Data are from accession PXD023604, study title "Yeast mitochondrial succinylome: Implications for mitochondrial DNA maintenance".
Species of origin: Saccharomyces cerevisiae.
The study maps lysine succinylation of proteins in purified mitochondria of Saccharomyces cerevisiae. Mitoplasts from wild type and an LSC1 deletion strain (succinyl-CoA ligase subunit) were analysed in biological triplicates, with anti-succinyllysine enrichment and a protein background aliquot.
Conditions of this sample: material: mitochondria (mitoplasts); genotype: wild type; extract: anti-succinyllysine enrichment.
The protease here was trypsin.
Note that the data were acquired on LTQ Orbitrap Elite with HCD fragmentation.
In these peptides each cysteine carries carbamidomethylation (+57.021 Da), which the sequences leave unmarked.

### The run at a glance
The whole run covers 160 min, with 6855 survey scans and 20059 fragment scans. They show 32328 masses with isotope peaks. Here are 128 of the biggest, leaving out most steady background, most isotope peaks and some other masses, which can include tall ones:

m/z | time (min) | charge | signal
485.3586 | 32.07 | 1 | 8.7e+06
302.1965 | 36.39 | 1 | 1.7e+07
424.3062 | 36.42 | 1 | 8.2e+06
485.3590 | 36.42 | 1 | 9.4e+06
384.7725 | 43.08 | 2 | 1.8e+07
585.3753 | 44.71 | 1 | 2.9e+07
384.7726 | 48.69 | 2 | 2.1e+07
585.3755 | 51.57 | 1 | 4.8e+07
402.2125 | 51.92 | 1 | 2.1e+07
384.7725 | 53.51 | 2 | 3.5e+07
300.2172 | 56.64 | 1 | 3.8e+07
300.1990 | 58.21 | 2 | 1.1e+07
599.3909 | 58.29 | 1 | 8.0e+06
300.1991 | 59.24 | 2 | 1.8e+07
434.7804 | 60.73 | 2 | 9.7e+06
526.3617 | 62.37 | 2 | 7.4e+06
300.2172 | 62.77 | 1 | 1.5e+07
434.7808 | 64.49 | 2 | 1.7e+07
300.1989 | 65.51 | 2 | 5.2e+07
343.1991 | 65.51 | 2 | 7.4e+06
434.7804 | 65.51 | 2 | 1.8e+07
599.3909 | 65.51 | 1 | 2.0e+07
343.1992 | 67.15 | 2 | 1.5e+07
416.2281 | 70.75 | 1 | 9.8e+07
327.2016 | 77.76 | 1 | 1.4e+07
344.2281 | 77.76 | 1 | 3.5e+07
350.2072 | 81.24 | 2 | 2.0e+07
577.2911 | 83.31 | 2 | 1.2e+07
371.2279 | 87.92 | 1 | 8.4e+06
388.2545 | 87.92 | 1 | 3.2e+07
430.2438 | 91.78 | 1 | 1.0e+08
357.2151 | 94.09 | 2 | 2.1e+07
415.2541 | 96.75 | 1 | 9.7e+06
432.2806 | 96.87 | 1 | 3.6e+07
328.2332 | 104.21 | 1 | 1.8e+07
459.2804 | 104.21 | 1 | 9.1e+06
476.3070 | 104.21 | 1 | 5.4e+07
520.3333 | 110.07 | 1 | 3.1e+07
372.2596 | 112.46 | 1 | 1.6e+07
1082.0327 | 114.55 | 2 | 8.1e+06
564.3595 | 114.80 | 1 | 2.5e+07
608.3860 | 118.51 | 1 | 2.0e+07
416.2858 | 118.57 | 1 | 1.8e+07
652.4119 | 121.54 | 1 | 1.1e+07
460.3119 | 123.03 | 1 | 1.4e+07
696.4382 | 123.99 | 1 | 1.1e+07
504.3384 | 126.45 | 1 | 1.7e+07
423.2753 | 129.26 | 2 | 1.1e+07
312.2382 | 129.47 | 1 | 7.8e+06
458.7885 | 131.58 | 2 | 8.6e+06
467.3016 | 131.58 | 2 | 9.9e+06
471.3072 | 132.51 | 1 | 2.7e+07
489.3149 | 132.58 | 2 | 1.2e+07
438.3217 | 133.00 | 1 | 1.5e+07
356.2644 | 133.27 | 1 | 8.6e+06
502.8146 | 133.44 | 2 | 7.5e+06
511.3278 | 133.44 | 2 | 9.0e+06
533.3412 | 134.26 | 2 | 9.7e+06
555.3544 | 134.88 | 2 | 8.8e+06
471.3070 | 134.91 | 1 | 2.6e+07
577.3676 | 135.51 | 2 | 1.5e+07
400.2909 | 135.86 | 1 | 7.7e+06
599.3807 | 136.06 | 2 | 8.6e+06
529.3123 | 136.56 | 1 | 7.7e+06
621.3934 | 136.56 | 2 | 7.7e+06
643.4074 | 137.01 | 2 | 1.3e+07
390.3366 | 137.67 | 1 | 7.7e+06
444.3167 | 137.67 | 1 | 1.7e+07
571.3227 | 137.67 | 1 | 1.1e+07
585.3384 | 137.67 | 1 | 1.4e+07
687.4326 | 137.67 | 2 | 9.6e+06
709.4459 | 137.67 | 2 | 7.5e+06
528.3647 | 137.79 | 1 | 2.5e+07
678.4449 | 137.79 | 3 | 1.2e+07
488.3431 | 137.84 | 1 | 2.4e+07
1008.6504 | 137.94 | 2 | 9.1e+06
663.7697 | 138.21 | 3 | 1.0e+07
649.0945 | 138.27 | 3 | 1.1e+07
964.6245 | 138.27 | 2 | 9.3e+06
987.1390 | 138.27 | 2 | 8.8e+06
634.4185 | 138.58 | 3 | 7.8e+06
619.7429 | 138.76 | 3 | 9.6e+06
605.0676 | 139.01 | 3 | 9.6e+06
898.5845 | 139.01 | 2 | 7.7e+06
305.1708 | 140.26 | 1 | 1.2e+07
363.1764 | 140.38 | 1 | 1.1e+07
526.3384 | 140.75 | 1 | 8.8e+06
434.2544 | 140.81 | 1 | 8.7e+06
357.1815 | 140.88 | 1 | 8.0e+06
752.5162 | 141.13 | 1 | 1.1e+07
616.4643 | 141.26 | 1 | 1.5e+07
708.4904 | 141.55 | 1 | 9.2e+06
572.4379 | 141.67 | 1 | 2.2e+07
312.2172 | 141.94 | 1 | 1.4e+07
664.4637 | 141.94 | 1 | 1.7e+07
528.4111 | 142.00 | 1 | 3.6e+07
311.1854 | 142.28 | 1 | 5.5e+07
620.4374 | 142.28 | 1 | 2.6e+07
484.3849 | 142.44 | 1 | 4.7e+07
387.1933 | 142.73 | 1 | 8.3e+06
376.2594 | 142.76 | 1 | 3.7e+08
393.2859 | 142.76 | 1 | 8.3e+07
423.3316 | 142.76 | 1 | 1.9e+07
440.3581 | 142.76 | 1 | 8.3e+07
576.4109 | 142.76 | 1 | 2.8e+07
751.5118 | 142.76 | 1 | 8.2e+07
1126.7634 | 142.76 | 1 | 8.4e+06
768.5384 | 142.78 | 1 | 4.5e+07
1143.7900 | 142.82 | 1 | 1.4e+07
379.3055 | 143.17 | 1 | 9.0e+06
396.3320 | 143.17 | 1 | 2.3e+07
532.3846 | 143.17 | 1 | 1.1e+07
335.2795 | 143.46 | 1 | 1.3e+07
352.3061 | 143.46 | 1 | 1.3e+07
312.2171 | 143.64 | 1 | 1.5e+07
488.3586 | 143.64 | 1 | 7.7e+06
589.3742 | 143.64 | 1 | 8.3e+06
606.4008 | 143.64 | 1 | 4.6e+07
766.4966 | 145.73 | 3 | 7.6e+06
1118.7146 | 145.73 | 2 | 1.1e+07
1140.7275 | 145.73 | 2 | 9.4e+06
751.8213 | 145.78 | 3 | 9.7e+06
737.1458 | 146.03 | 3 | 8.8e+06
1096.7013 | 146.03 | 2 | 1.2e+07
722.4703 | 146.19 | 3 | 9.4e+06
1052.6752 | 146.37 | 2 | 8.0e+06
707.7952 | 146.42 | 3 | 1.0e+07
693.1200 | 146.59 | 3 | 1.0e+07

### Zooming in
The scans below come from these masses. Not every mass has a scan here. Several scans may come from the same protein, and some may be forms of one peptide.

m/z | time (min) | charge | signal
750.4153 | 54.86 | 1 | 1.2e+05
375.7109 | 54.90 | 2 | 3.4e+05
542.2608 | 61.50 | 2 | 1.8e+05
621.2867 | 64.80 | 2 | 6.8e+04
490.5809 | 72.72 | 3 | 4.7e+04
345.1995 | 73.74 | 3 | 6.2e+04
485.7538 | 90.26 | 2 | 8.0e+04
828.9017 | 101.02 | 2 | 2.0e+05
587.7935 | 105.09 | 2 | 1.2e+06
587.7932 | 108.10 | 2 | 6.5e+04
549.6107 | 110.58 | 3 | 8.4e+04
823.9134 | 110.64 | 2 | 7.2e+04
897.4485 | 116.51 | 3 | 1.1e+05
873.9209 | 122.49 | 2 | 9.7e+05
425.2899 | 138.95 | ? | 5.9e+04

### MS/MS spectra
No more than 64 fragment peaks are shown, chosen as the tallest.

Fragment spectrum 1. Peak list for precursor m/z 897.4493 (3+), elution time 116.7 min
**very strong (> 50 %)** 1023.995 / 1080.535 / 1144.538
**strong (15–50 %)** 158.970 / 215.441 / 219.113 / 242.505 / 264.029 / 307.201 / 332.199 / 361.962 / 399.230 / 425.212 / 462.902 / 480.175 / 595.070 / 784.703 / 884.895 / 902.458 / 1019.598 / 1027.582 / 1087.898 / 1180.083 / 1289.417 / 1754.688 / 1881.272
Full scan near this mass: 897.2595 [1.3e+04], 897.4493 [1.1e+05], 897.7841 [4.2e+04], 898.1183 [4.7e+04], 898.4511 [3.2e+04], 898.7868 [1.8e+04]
Top candidate: FALAGAIGCGSTHSSM[+15.9949]VPIDVVK[+100.0160]TR (0.90)
Source protein: Mitochondrial phosphate carrier protein (MIR1, P23641)
Peak labels: y8 1027.582, y18 2+ 1023.995, y19 2+ 1080.535, y21 2+ 1144.538, y22 2+ 1180.083, b2 219.113, b3 332.199

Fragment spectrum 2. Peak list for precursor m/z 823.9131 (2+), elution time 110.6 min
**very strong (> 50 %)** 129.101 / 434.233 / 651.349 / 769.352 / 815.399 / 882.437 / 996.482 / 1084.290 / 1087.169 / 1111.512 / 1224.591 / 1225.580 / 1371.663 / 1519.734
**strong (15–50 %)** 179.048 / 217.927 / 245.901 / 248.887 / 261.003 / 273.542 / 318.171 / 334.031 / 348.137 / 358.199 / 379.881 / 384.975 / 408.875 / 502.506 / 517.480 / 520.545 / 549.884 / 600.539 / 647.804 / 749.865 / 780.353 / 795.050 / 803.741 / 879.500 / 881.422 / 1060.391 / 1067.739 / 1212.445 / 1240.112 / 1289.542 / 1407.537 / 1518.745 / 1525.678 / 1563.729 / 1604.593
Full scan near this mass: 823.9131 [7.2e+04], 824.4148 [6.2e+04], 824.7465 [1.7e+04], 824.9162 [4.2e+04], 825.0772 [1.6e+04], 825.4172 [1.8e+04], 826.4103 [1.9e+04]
Top candidate: KFFIDNLGYDTASR (0.99)
Source protein: Mitochondrial phosphate carrier protein (MIR1, P23641)
Peak labels: y4 434.233, y7 769.352, y8 882.437, y9 996.482, y10 1111.512, y11 1224.591, y12 1371.663, y13 1518.745, b5 651.349, p-NH3 2+ 815.399

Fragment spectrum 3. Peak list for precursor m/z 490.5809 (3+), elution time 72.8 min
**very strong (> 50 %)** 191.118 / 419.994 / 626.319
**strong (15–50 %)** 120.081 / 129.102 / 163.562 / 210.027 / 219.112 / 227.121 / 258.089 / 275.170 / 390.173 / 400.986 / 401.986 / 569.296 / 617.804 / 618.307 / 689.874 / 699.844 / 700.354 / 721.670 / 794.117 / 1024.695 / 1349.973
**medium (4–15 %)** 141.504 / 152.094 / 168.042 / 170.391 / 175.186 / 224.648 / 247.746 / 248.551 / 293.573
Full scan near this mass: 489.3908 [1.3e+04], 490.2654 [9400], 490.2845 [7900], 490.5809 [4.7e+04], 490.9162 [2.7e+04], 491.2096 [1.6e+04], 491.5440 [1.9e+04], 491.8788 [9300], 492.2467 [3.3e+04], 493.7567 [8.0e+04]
Top candidate: AFNDKYIK[+100.0160]DQK (0.95)
Source protein: Mitochondrial peculiar membrane protein 1 (MPM1, P40364)
Peak labels: y2 275.170, y4 618.307, y8 2+ 569.296, y9 2+ 626.319, y10 2+ 699.844, b2 219.112, y1-H2O 129.102, y9-NH3 2+ 617.804, a2 191.118, immonium F 120.081

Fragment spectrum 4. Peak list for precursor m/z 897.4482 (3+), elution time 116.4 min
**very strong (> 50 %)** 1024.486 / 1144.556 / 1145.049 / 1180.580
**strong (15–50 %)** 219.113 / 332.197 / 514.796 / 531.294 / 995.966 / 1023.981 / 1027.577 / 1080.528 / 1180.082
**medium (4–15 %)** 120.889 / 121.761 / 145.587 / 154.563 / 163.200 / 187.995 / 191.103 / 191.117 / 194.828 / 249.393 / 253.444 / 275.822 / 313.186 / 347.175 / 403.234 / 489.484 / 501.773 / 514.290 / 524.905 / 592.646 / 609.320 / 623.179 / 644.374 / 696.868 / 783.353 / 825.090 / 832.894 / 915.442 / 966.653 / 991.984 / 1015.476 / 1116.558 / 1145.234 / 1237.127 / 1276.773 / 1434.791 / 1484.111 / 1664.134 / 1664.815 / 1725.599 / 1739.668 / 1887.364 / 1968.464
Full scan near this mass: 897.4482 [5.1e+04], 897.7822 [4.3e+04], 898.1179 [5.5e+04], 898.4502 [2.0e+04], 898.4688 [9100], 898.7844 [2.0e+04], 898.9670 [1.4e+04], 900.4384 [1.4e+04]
Same precursor as scan 1 and at about the same time. Recurring here: scan 1's b2, b3, y8, y18 2+, y19 2+, y21 2+ and y22 2+.
Top candidate: FALAGAIGCGSTHSSM[+15.9949]VPIDVVK[+100.0160]TR (0.90)
Source protein: Mitochondrial phosphate carrier protein (MIR1, P23641)
Peak labels: y8 1027.577, y8 2+ 514.290, y18 2+ 1023.981, y19 2+ 1080.528, y21 2+ 1144.556, y22 2+ 1180.082, b2 219.113, b3 332.197, b4 403.234, b6 531.294, b7 644.374, y18-CH4SO 2+ 991.984, y18-NH3 2+ 1015.476, a2 191.117, int. ALAG 313.186, y8 2+ 13C 514.796, y18 2+ 13C 1024.486, y21 2+ 13C 1145.049

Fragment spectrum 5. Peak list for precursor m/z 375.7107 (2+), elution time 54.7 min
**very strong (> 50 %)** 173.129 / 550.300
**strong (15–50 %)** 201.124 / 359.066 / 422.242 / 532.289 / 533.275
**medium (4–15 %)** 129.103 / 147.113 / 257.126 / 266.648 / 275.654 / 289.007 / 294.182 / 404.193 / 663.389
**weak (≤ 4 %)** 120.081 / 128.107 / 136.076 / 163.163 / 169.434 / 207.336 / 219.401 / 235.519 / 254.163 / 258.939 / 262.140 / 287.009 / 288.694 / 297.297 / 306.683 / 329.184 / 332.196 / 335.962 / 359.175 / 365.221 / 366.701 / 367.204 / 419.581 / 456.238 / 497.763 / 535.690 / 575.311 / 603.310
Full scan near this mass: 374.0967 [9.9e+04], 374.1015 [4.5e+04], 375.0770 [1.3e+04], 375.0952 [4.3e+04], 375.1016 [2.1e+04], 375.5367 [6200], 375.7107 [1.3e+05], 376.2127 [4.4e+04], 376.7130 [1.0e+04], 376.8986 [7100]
Top candidate: SIQGAFK (0.99)
Source protein: Mitochondrial phosphate carrier protein (MIR1, P23641)
Peak labels: y1 147.113, y2 294.182, y3 365.221, y4 422.242, y5 550.300, y5 2+ 275.654, y6 663.389, y6 2+ 332.196, b2 201.124, b3 329.184, y1-H2O 129.103, y5-NH3 533.275, a2 173.129, int. QGA 257.126, int. QGAF 404.193, immonium F 120.081

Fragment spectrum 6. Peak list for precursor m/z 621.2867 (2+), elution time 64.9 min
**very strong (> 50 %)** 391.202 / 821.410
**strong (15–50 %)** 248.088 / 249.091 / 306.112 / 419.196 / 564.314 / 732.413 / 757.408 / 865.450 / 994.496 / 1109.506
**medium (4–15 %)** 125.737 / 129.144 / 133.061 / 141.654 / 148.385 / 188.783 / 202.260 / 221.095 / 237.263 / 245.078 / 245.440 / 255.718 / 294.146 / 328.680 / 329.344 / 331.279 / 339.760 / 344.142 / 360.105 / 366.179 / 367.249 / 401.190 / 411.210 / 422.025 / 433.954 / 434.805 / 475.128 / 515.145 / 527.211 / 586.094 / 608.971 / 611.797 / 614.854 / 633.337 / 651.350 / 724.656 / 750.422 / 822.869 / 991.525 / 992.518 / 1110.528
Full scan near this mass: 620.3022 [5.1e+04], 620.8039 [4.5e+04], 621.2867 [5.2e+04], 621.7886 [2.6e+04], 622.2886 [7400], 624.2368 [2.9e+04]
Top candidate: HK[+100.0160]VVSVDEDN (0.99)
Source protein: Mitochondrial peculiar membrane protein 1 (MPM1, P40364)
Peak labels: y1 133.061, y2 248.088, b2 366.179, b4 564.314, b5 651.350, b6 750.422, b7 865.450, b8 994.496, b9 1109.506, y3-NH3 360.105, y4-NH3 475.128, b5-H2O 633.337, b6-H2O 732.413

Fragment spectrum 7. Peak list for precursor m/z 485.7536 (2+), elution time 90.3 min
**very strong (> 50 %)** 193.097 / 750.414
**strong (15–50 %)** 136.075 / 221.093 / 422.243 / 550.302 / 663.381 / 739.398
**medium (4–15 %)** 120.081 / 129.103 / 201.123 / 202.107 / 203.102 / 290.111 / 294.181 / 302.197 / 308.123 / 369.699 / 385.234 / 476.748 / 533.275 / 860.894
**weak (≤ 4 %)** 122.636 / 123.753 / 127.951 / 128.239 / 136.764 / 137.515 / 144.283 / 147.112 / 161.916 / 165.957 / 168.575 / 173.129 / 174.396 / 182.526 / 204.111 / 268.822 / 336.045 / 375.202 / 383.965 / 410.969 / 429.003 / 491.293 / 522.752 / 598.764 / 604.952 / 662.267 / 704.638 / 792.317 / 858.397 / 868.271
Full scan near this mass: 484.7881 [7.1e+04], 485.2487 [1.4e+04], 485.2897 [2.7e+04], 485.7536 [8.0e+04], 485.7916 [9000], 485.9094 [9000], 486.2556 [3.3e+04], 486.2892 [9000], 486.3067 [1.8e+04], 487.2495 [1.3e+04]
Against scan 5, this peptide measures about 220.09 Da heavier. Recurring here: that scan's y1, y2, y4, y5 and y6.
Top candidate: GYSIQGAFK (0.99)
Source protein: Mitochondrial phosphate carrier protein (MIR1, P23641)
Peak labels: y1 147.112, y2 294.181, y4 422.243, y5 550.302, y6 663.381, y7 750.414, b2 221.093, b3 308.123, y1-H2O 129.103, y5-NH3 533.275, b3-H2O 290.111, a2 193.097, p-H2O 2+ 476.748, int. SI-CO 173.129, int. SI 201.123, immonium F 120.081, immonium Y 136.075

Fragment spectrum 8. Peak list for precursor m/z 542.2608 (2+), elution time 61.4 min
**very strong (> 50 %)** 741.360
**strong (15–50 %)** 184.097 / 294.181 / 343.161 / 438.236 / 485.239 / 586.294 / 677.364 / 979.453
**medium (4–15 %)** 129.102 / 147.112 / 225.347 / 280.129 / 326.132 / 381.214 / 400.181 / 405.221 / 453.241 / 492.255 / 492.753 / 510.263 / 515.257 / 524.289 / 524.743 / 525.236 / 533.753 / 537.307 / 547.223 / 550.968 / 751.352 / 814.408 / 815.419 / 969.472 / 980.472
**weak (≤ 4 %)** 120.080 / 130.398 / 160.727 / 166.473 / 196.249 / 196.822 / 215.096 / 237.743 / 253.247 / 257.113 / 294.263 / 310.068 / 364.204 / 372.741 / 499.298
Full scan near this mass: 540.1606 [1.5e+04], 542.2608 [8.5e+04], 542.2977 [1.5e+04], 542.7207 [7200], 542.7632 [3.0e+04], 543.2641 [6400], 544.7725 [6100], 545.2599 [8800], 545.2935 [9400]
Top candidate: NK[+100.0160]GM[+15.9949]VGSFK (0.90)
Source protein: Mitochondrial phosphate carrier protein (MIR1, P23641)
Peak labels: y1 147.112, y2 294.181, y3 381.214, y4 438.236, y5 537.307, y7 741.360, y8 969.472, y8 2+ 485.239, b2 343.161, b3 400.181, b4 547.223, y1-H2O 129.102, y7-CH4SO 677.364, y8-CH4SO 2+ 453.241, b2-NH3 326.132, p-CH4SO 2+ 510.263, p-NH3 2+ 533.753, immonium F 120.080

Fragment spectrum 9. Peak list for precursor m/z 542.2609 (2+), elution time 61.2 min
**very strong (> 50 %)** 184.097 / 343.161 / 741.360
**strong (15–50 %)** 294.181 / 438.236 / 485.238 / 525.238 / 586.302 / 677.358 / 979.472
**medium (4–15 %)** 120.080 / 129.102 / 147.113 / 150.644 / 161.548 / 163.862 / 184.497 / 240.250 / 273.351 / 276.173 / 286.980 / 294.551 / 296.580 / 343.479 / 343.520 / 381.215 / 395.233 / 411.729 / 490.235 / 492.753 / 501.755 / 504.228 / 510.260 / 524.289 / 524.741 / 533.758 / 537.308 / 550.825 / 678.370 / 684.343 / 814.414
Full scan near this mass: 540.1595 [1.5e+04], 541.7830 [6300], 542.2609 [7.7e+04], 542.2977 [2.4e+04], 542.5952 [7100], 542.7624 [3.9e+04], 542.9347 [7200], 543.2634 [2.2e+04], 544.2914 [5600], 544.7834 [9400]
Same precursor as scan 8 and at about the same time. Recurring here: that scan's b2, y1, y2, y3, y4, y5, y7 and y8 2+.
Top candidate: NK[+100.0160]GM[+15.9949]VGSFK (0.90)
Source protein: Mitochondrial phosphate carrier protein (MIR1, P23641)
Peak labels: y1 147.113, y2 294.181, y3 381.215, y4 438.236, y5 537.308, y6 684.343, y7 741.360, y8 2+ 485.238, b2 343.161, y1-H2O 129.102, y2-H2O 276.173, y7-CH4SO 677.358, p-CH4SO 2+ 510.260, immonium F 120.080

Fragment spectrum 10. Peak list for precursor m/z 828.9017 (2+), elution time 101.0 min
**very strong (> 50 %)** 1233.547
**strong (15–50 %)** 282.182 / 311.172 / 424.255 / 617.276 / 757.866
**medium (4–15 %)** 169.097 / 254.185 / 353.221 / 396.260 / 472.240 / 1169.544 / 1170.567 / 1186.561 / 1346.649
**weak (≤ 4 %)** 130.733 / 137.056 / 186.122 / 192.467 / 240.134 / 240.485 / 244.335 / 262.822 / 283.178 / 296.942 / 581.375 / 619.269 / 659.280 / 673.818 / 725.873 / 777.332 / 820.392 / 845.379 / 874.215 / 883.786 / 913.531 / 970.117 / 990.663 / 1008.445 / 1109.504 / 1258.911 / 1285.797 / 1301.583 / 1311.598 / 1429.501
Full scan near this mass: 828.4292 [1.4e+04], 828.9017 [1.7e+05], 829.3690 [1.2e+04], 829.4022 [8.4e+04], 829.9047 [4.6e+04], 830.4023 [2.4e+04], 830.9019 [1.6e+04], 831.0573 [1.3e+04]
Top candidate: AAPAIPQYSVSDYM[+15.9949]K (0.99)
Source protein: Mitochondrial phosphate carrier protein (MIR1, P23641)
Peak labels: y5 659.280, y7 845.379, y8 1008.445, y10 1233.547, y10 2+ 617.276, y11 1346.649, y11 2+ 673.818, y13 2+ 757.866, b3 240.134, b4 311.172, b5 424.255, y10-CH4SO 1169.544, a4 283.178, a5 396.260, p-NH3 2+ 820.392, int. AP 169.097, int. PAI 282.182, int. APAI 353.221

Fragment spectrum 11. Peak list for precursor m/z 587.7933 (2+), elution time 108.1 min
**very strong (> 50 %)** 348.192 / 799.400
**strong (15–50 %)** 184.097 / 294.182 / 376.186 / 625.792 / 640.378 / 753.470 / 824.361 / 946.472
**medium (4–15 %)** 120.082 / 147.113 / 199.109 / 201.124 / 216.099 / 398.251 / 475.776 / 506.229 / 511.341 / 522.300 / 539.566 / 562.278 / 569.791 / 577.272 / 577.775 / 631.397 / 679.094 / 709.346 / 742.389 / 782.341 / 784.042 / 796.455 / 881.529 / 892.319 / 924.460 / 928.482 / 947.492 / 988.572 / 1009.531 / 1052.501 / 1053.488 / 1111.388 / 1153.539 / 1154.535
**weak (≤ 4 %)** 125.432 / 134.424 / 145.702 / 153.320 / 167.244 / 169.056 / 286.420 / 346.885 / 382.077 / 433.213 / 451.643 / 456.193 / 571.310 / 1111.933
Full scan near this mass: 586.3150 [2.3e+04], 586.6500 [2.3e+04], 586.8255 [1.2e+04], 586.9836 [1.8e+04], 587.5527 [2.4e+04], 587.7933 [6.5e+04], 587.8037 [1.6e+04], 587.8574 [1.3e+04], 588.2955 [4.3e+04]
Top candidate: K[+100.0160]FGGYEVFK (0.90)
Source protein: Mitochondrial phosphate carrier protein (MIR1, P23641)
Peak labels: y1 147.113, y2 294.182, y4 522.300, y6 742.389, y7 799.400, y8 946.472, b2 376.186, b3 433.213, b6 782.341, b8-NH3 2+ 506.229, a1 201.124, a2 348.192, immonium F 120.082

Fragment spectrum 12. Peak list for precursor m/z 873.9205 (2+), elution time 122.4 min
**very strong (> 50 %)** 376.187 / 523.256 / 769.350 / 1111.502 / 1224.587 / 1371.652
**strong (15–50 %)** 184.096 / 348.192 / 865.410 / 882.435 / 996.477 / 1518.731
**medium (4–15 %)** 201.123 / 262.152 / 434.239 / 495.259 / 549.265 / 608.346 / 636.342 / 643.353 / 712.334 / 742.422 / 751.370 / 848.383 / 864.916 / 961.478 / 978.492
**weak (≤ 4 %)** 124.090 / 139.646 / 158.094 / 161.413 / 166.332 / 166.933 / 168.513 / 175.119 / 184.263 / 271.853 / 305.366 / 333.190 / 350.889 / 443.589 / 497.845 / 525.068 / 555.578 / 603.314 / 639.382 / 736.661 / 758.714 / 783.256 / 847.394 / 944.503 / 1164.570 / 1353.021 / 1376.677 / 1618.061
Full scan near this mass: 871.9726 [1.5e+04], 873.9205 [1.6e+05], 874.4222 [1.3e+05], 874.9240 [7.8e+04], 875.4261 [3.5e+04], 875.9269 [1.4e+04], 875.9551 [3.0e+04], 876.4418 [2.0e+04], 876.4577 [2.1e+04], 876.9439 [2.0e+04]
Against scan 2, the neutral mass is about 100.01 Da heavier. Recurring here: scan 2's y4, y7, y8, y9, y10, y11, y12 and y13. Shifted by that mass: scan 2's b5 to 751.370.
Top candidate: K[+100.0160]FFIDNLGYDTASR (0.99)
Source protein: Mitochondrial phosphate carrier protein (MIR1, P23641)
Peak labels: y1 175.119, y2 262.152, y3 333.190, y4 434.239, y5 549.265, y6 712.334, y7 769.350, y8 882.435, y9 996.477, y10 1111.502, y11 1224.587, y12 1371.652, y13 1518.731, b2 376.187, b3 523.256, b4 636.342, b5 751.370, b6 865.410, b7 978.492, y1-NH3 158.094, b6-H2O 847.394, b6-NH3 848.383, b7-NH3 961.478, a1 201.123, a2 348.192, a3 495.259, a4 608.346, p-H2O 2+ 864.916

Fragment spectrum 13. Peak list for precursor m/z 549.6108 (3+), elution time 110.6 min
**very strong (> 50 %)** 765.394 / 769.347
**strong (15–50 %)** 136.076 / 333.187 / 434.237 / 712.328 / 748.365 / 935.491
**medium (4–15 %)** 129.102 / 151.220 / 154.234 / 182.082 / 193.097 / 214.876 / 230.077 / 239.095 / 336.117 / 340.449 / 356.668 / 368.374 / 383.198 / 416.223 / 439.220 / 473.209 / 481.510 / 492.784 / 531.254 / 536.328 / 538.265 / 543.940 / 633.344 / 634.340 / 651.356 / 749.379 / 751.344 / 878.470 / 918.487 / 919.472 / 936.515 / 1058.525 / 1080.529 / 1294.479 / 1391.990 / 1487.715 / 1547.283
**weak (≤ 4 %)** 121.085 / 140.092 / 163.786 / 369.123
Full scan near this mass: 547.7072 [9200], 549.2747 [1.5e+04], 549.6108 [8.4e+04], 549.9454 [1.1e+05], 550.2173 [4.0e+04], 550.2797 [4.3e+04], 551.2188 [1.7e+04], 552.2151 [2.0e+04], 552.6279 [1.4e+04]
The same neutral mass as scan 2, at another charge and at about the same time. Shared peaks include scan 2's b5, y4 and y7.
Top candidate: KFFIDNLGYDTASR (0.99)
Source protein: Mitochondrial phosphate carrier protein (MIR1, P23641)
Peak labels: y3 333.187, y4 434.237, y6 712.328, y6 2+ 356.668, y7 769.347, b4 536.328, b5 651.356, b6 765.394, b6 2+ 383.198, b7 878.470, b8 935.491, y4-H2O 416.223, y5-H2O 531.254, y7-H2O 751.344, b5-H2O 633.344, b6-NH3 748.365, b8-NH3 918.487, p-NH3 3+ 543.940, int. DN 230.077, int. GYD 336.117, immonium Y 136.076

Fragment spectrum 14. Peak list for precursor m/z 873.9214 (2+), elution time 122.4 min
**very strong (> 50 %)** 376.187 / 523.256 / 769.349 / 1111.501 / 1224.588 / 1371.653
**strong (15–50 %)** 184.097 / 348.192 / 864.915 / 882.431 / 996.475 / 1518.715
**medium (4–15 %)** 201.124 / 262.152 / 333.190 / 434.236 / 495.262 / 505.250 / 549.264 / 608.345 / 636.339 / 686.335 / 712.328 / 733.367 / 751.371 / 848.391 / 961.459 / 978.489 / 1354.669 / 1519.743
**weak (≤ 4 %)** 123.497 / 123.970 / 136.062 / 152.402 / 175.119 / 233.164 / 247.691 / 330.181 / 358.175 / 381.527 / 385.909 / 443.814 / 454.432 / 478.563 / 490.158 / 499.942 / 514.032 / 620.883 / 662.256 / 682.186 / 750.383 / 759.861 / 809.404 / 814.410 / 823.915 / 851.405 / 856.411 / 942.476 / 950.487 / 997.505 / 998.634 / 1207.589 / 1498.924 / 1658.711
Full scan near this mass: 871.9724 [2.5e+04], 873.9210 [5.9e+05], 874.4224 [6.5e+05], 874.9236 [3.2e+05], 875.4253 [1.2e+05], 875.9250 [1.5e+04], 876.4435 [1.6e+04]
The same precursor as scan 12 and at about the same time. The peaks in common include scan 12's y6, y7, y8, y9, y10, y11, y12 and y13.
Top candidate: K[+100.0160]FFIDNLGYDTASR (0.99)
Source protein: Mitochondrial phosphate carrier protein (MIR1, P23641)
Peak labels: y1 175.119, y2 262.152, y3 333.190, y4 434.236, y5 549.264, y6 712.328, y7 769.349, y8 882.431, y9 996.475, y10 1111.501, y11 1224.588, y12 1371.653, y12 2+ 686.335, y13 1518.715, y13 2+ 759.861, b2 376.187, b3 523.256, b4 636.339, b5 751.371, b7 978.489, b2-H2O 358.175, b3-H2O 505.250, b6-NH3 848.391, b7-NH3 961.459, a1 201.124, a2 348.192, a3 495.262, a4 608.345, p-H2O 2+ 864.915

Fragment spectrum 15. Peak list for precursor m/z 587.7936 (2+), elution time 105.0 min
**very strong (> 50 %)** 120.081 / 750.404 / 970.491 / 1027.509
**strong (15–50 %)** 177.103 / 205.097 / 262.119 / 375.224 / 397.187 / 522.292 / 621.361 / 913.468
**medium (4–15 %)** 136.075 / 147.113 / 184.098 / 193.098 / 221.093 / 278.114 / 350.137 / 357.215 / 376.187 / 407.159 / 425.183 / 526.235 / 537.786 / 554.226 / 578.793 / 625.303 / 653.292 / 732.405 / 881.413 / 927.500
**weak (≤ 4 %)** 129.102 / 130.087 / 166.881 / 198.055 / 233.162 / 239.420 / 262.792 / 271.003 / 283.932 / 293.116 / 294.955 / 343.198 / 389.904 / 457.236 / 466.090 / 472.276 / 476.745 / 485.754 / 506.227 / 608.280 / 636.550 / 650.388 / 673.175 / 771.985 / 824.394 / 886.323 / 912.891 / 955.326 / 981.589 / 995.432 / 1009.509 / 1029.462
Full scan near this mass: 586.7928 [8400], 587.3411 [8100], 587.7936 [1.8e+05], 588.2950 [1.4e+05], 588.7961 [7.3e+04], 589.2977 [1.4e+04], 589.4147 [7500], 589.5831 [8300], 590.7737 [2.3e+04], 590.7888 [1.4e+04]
Top candidate: FGGYEVFK[+100.0160]K (0.99)
Source protein: Mitochondrial phosphate carrier protein (MIR1, P23641)
Peak labels: y1 147.113, y2 375.224, y3 522.292, y4 621.361, y5 750.404, y6 913.468, y6 2+ 457.236, y7 970.491, y8 1027.509, b2 205.097, b3 262.119, b4 425.183, b5 554.226, b6 653.292, y1-H2O 129.102, y1-NH3 130.087, y2-H2O 357.215, y7-H2O 2+ 476.745, y8-H2O 1009.509, b8-NH3 2+ 506.227, a2 177.103, a4 397.187, a6 625.303, p-H2O 2+ 578.793, int. GY-CO 193.098, int. GY 221.093, int. GGY 278.114, int. GYE 350.137, int. FK[+100.0160] 376.187, int. GGYE 407.159, immonium F 120.081, immonium Y 136.075

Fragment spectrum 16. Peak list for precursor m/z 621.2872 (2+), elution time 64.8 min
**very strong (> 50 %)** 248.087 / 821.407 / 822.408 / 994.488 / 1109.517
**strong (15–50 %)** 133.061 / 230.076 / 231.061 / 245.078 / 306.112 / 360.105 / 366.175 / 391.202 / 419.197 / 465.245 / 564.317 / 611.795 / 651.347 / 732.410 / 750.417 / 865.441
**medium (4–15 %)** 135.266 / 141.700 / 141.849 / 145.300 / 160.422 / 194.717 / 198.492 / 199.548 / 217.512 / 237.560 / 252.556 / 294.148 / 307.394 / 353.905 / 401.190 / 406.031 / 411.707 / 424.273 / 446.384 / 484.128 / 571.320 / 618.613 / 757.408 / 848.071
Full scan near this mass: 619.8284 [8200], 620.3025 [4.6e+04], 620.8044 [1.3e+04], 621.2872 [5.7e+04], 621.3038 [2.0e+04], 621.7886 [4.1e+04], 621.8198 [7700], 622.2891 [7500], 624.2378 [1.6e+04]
Same precursor as scan 6 and at about the same time. Shared peaks include that scan's b4, b5, b6, b7, b8, b9, y1 and y2.
Top candidate: HK[+100.0160]VVSVDEDN (0.99)
Source protein: Mitochondrial peculiar membrane protein 1 (MPM1, P40364)
Peak labels: y1 133.061, y2 248.087, b2 366.175, b3 465.245, b4 564.317, b5 651.347, b6 750.417, b7 865.441, b8 994.488, b9 1109.517, y2-H2O 230.076, y2-NH3 231.061, y3-NH3 360.105, b6-H2O 732.410, int. DE 245.078

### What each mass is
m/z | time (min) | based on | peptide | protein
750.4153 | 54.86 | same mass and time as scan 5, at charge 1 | SIQGAFK | MIR1
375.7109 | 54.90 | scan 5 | SIQGAFK | MIR1
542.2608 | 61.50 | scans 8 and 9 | NK[+100.0160]GM[+15.9949]VGSFK | MIR1
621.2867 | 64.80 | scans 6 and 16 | HK[+100.0160]VVSVDEDN | MPM1
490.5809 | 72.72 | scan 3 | AFNDKYIK[+100.0160]DQK | MPM1
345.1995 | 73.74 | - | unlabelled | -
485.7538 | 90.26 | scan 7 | GYSIQGAFK | MIR1
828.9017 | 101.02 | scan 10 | AAPAIPQYSVSDYM[+15.9949]K | MIR1
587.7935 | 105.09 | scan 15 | FGGYEVFK[+100.0160]K | MIR1
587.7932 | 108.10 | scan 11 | K[+100.0160]FGGYEVFK | MIR1
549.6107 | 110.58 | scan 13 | KFFIDNLGYDTASR | MIR1
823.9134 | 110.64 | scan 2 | KFFIDNLGYDTASR | MIR1
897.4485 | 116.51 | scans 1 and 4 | FALAGAIGCGSTHSSM[+15.9949]VPIDVVK[+100.0160]TR | MIR1
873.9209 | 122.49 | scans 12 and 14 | K[+100.0160]FFIDNLGYDTASR | MIR1
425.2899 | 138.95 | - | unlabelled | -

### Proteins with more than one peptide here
- Scans 1, 2, 4, 5, 7, 8, 9, 10, 11, 12, 13, 14 and 15: 8 peptides of Mitochondrial phosphate carrier protein (MIR1, P23641). These scans cover residues 5-44, 53-61 and 82-112 of its 311 residues.
- Scans 3, 6 and 16: 2 peptides of Mitochondrial peculiar membrane protein 1 (MPM1, P40364). These scans cover residues 15-25 and 243-252 of its 252 residues.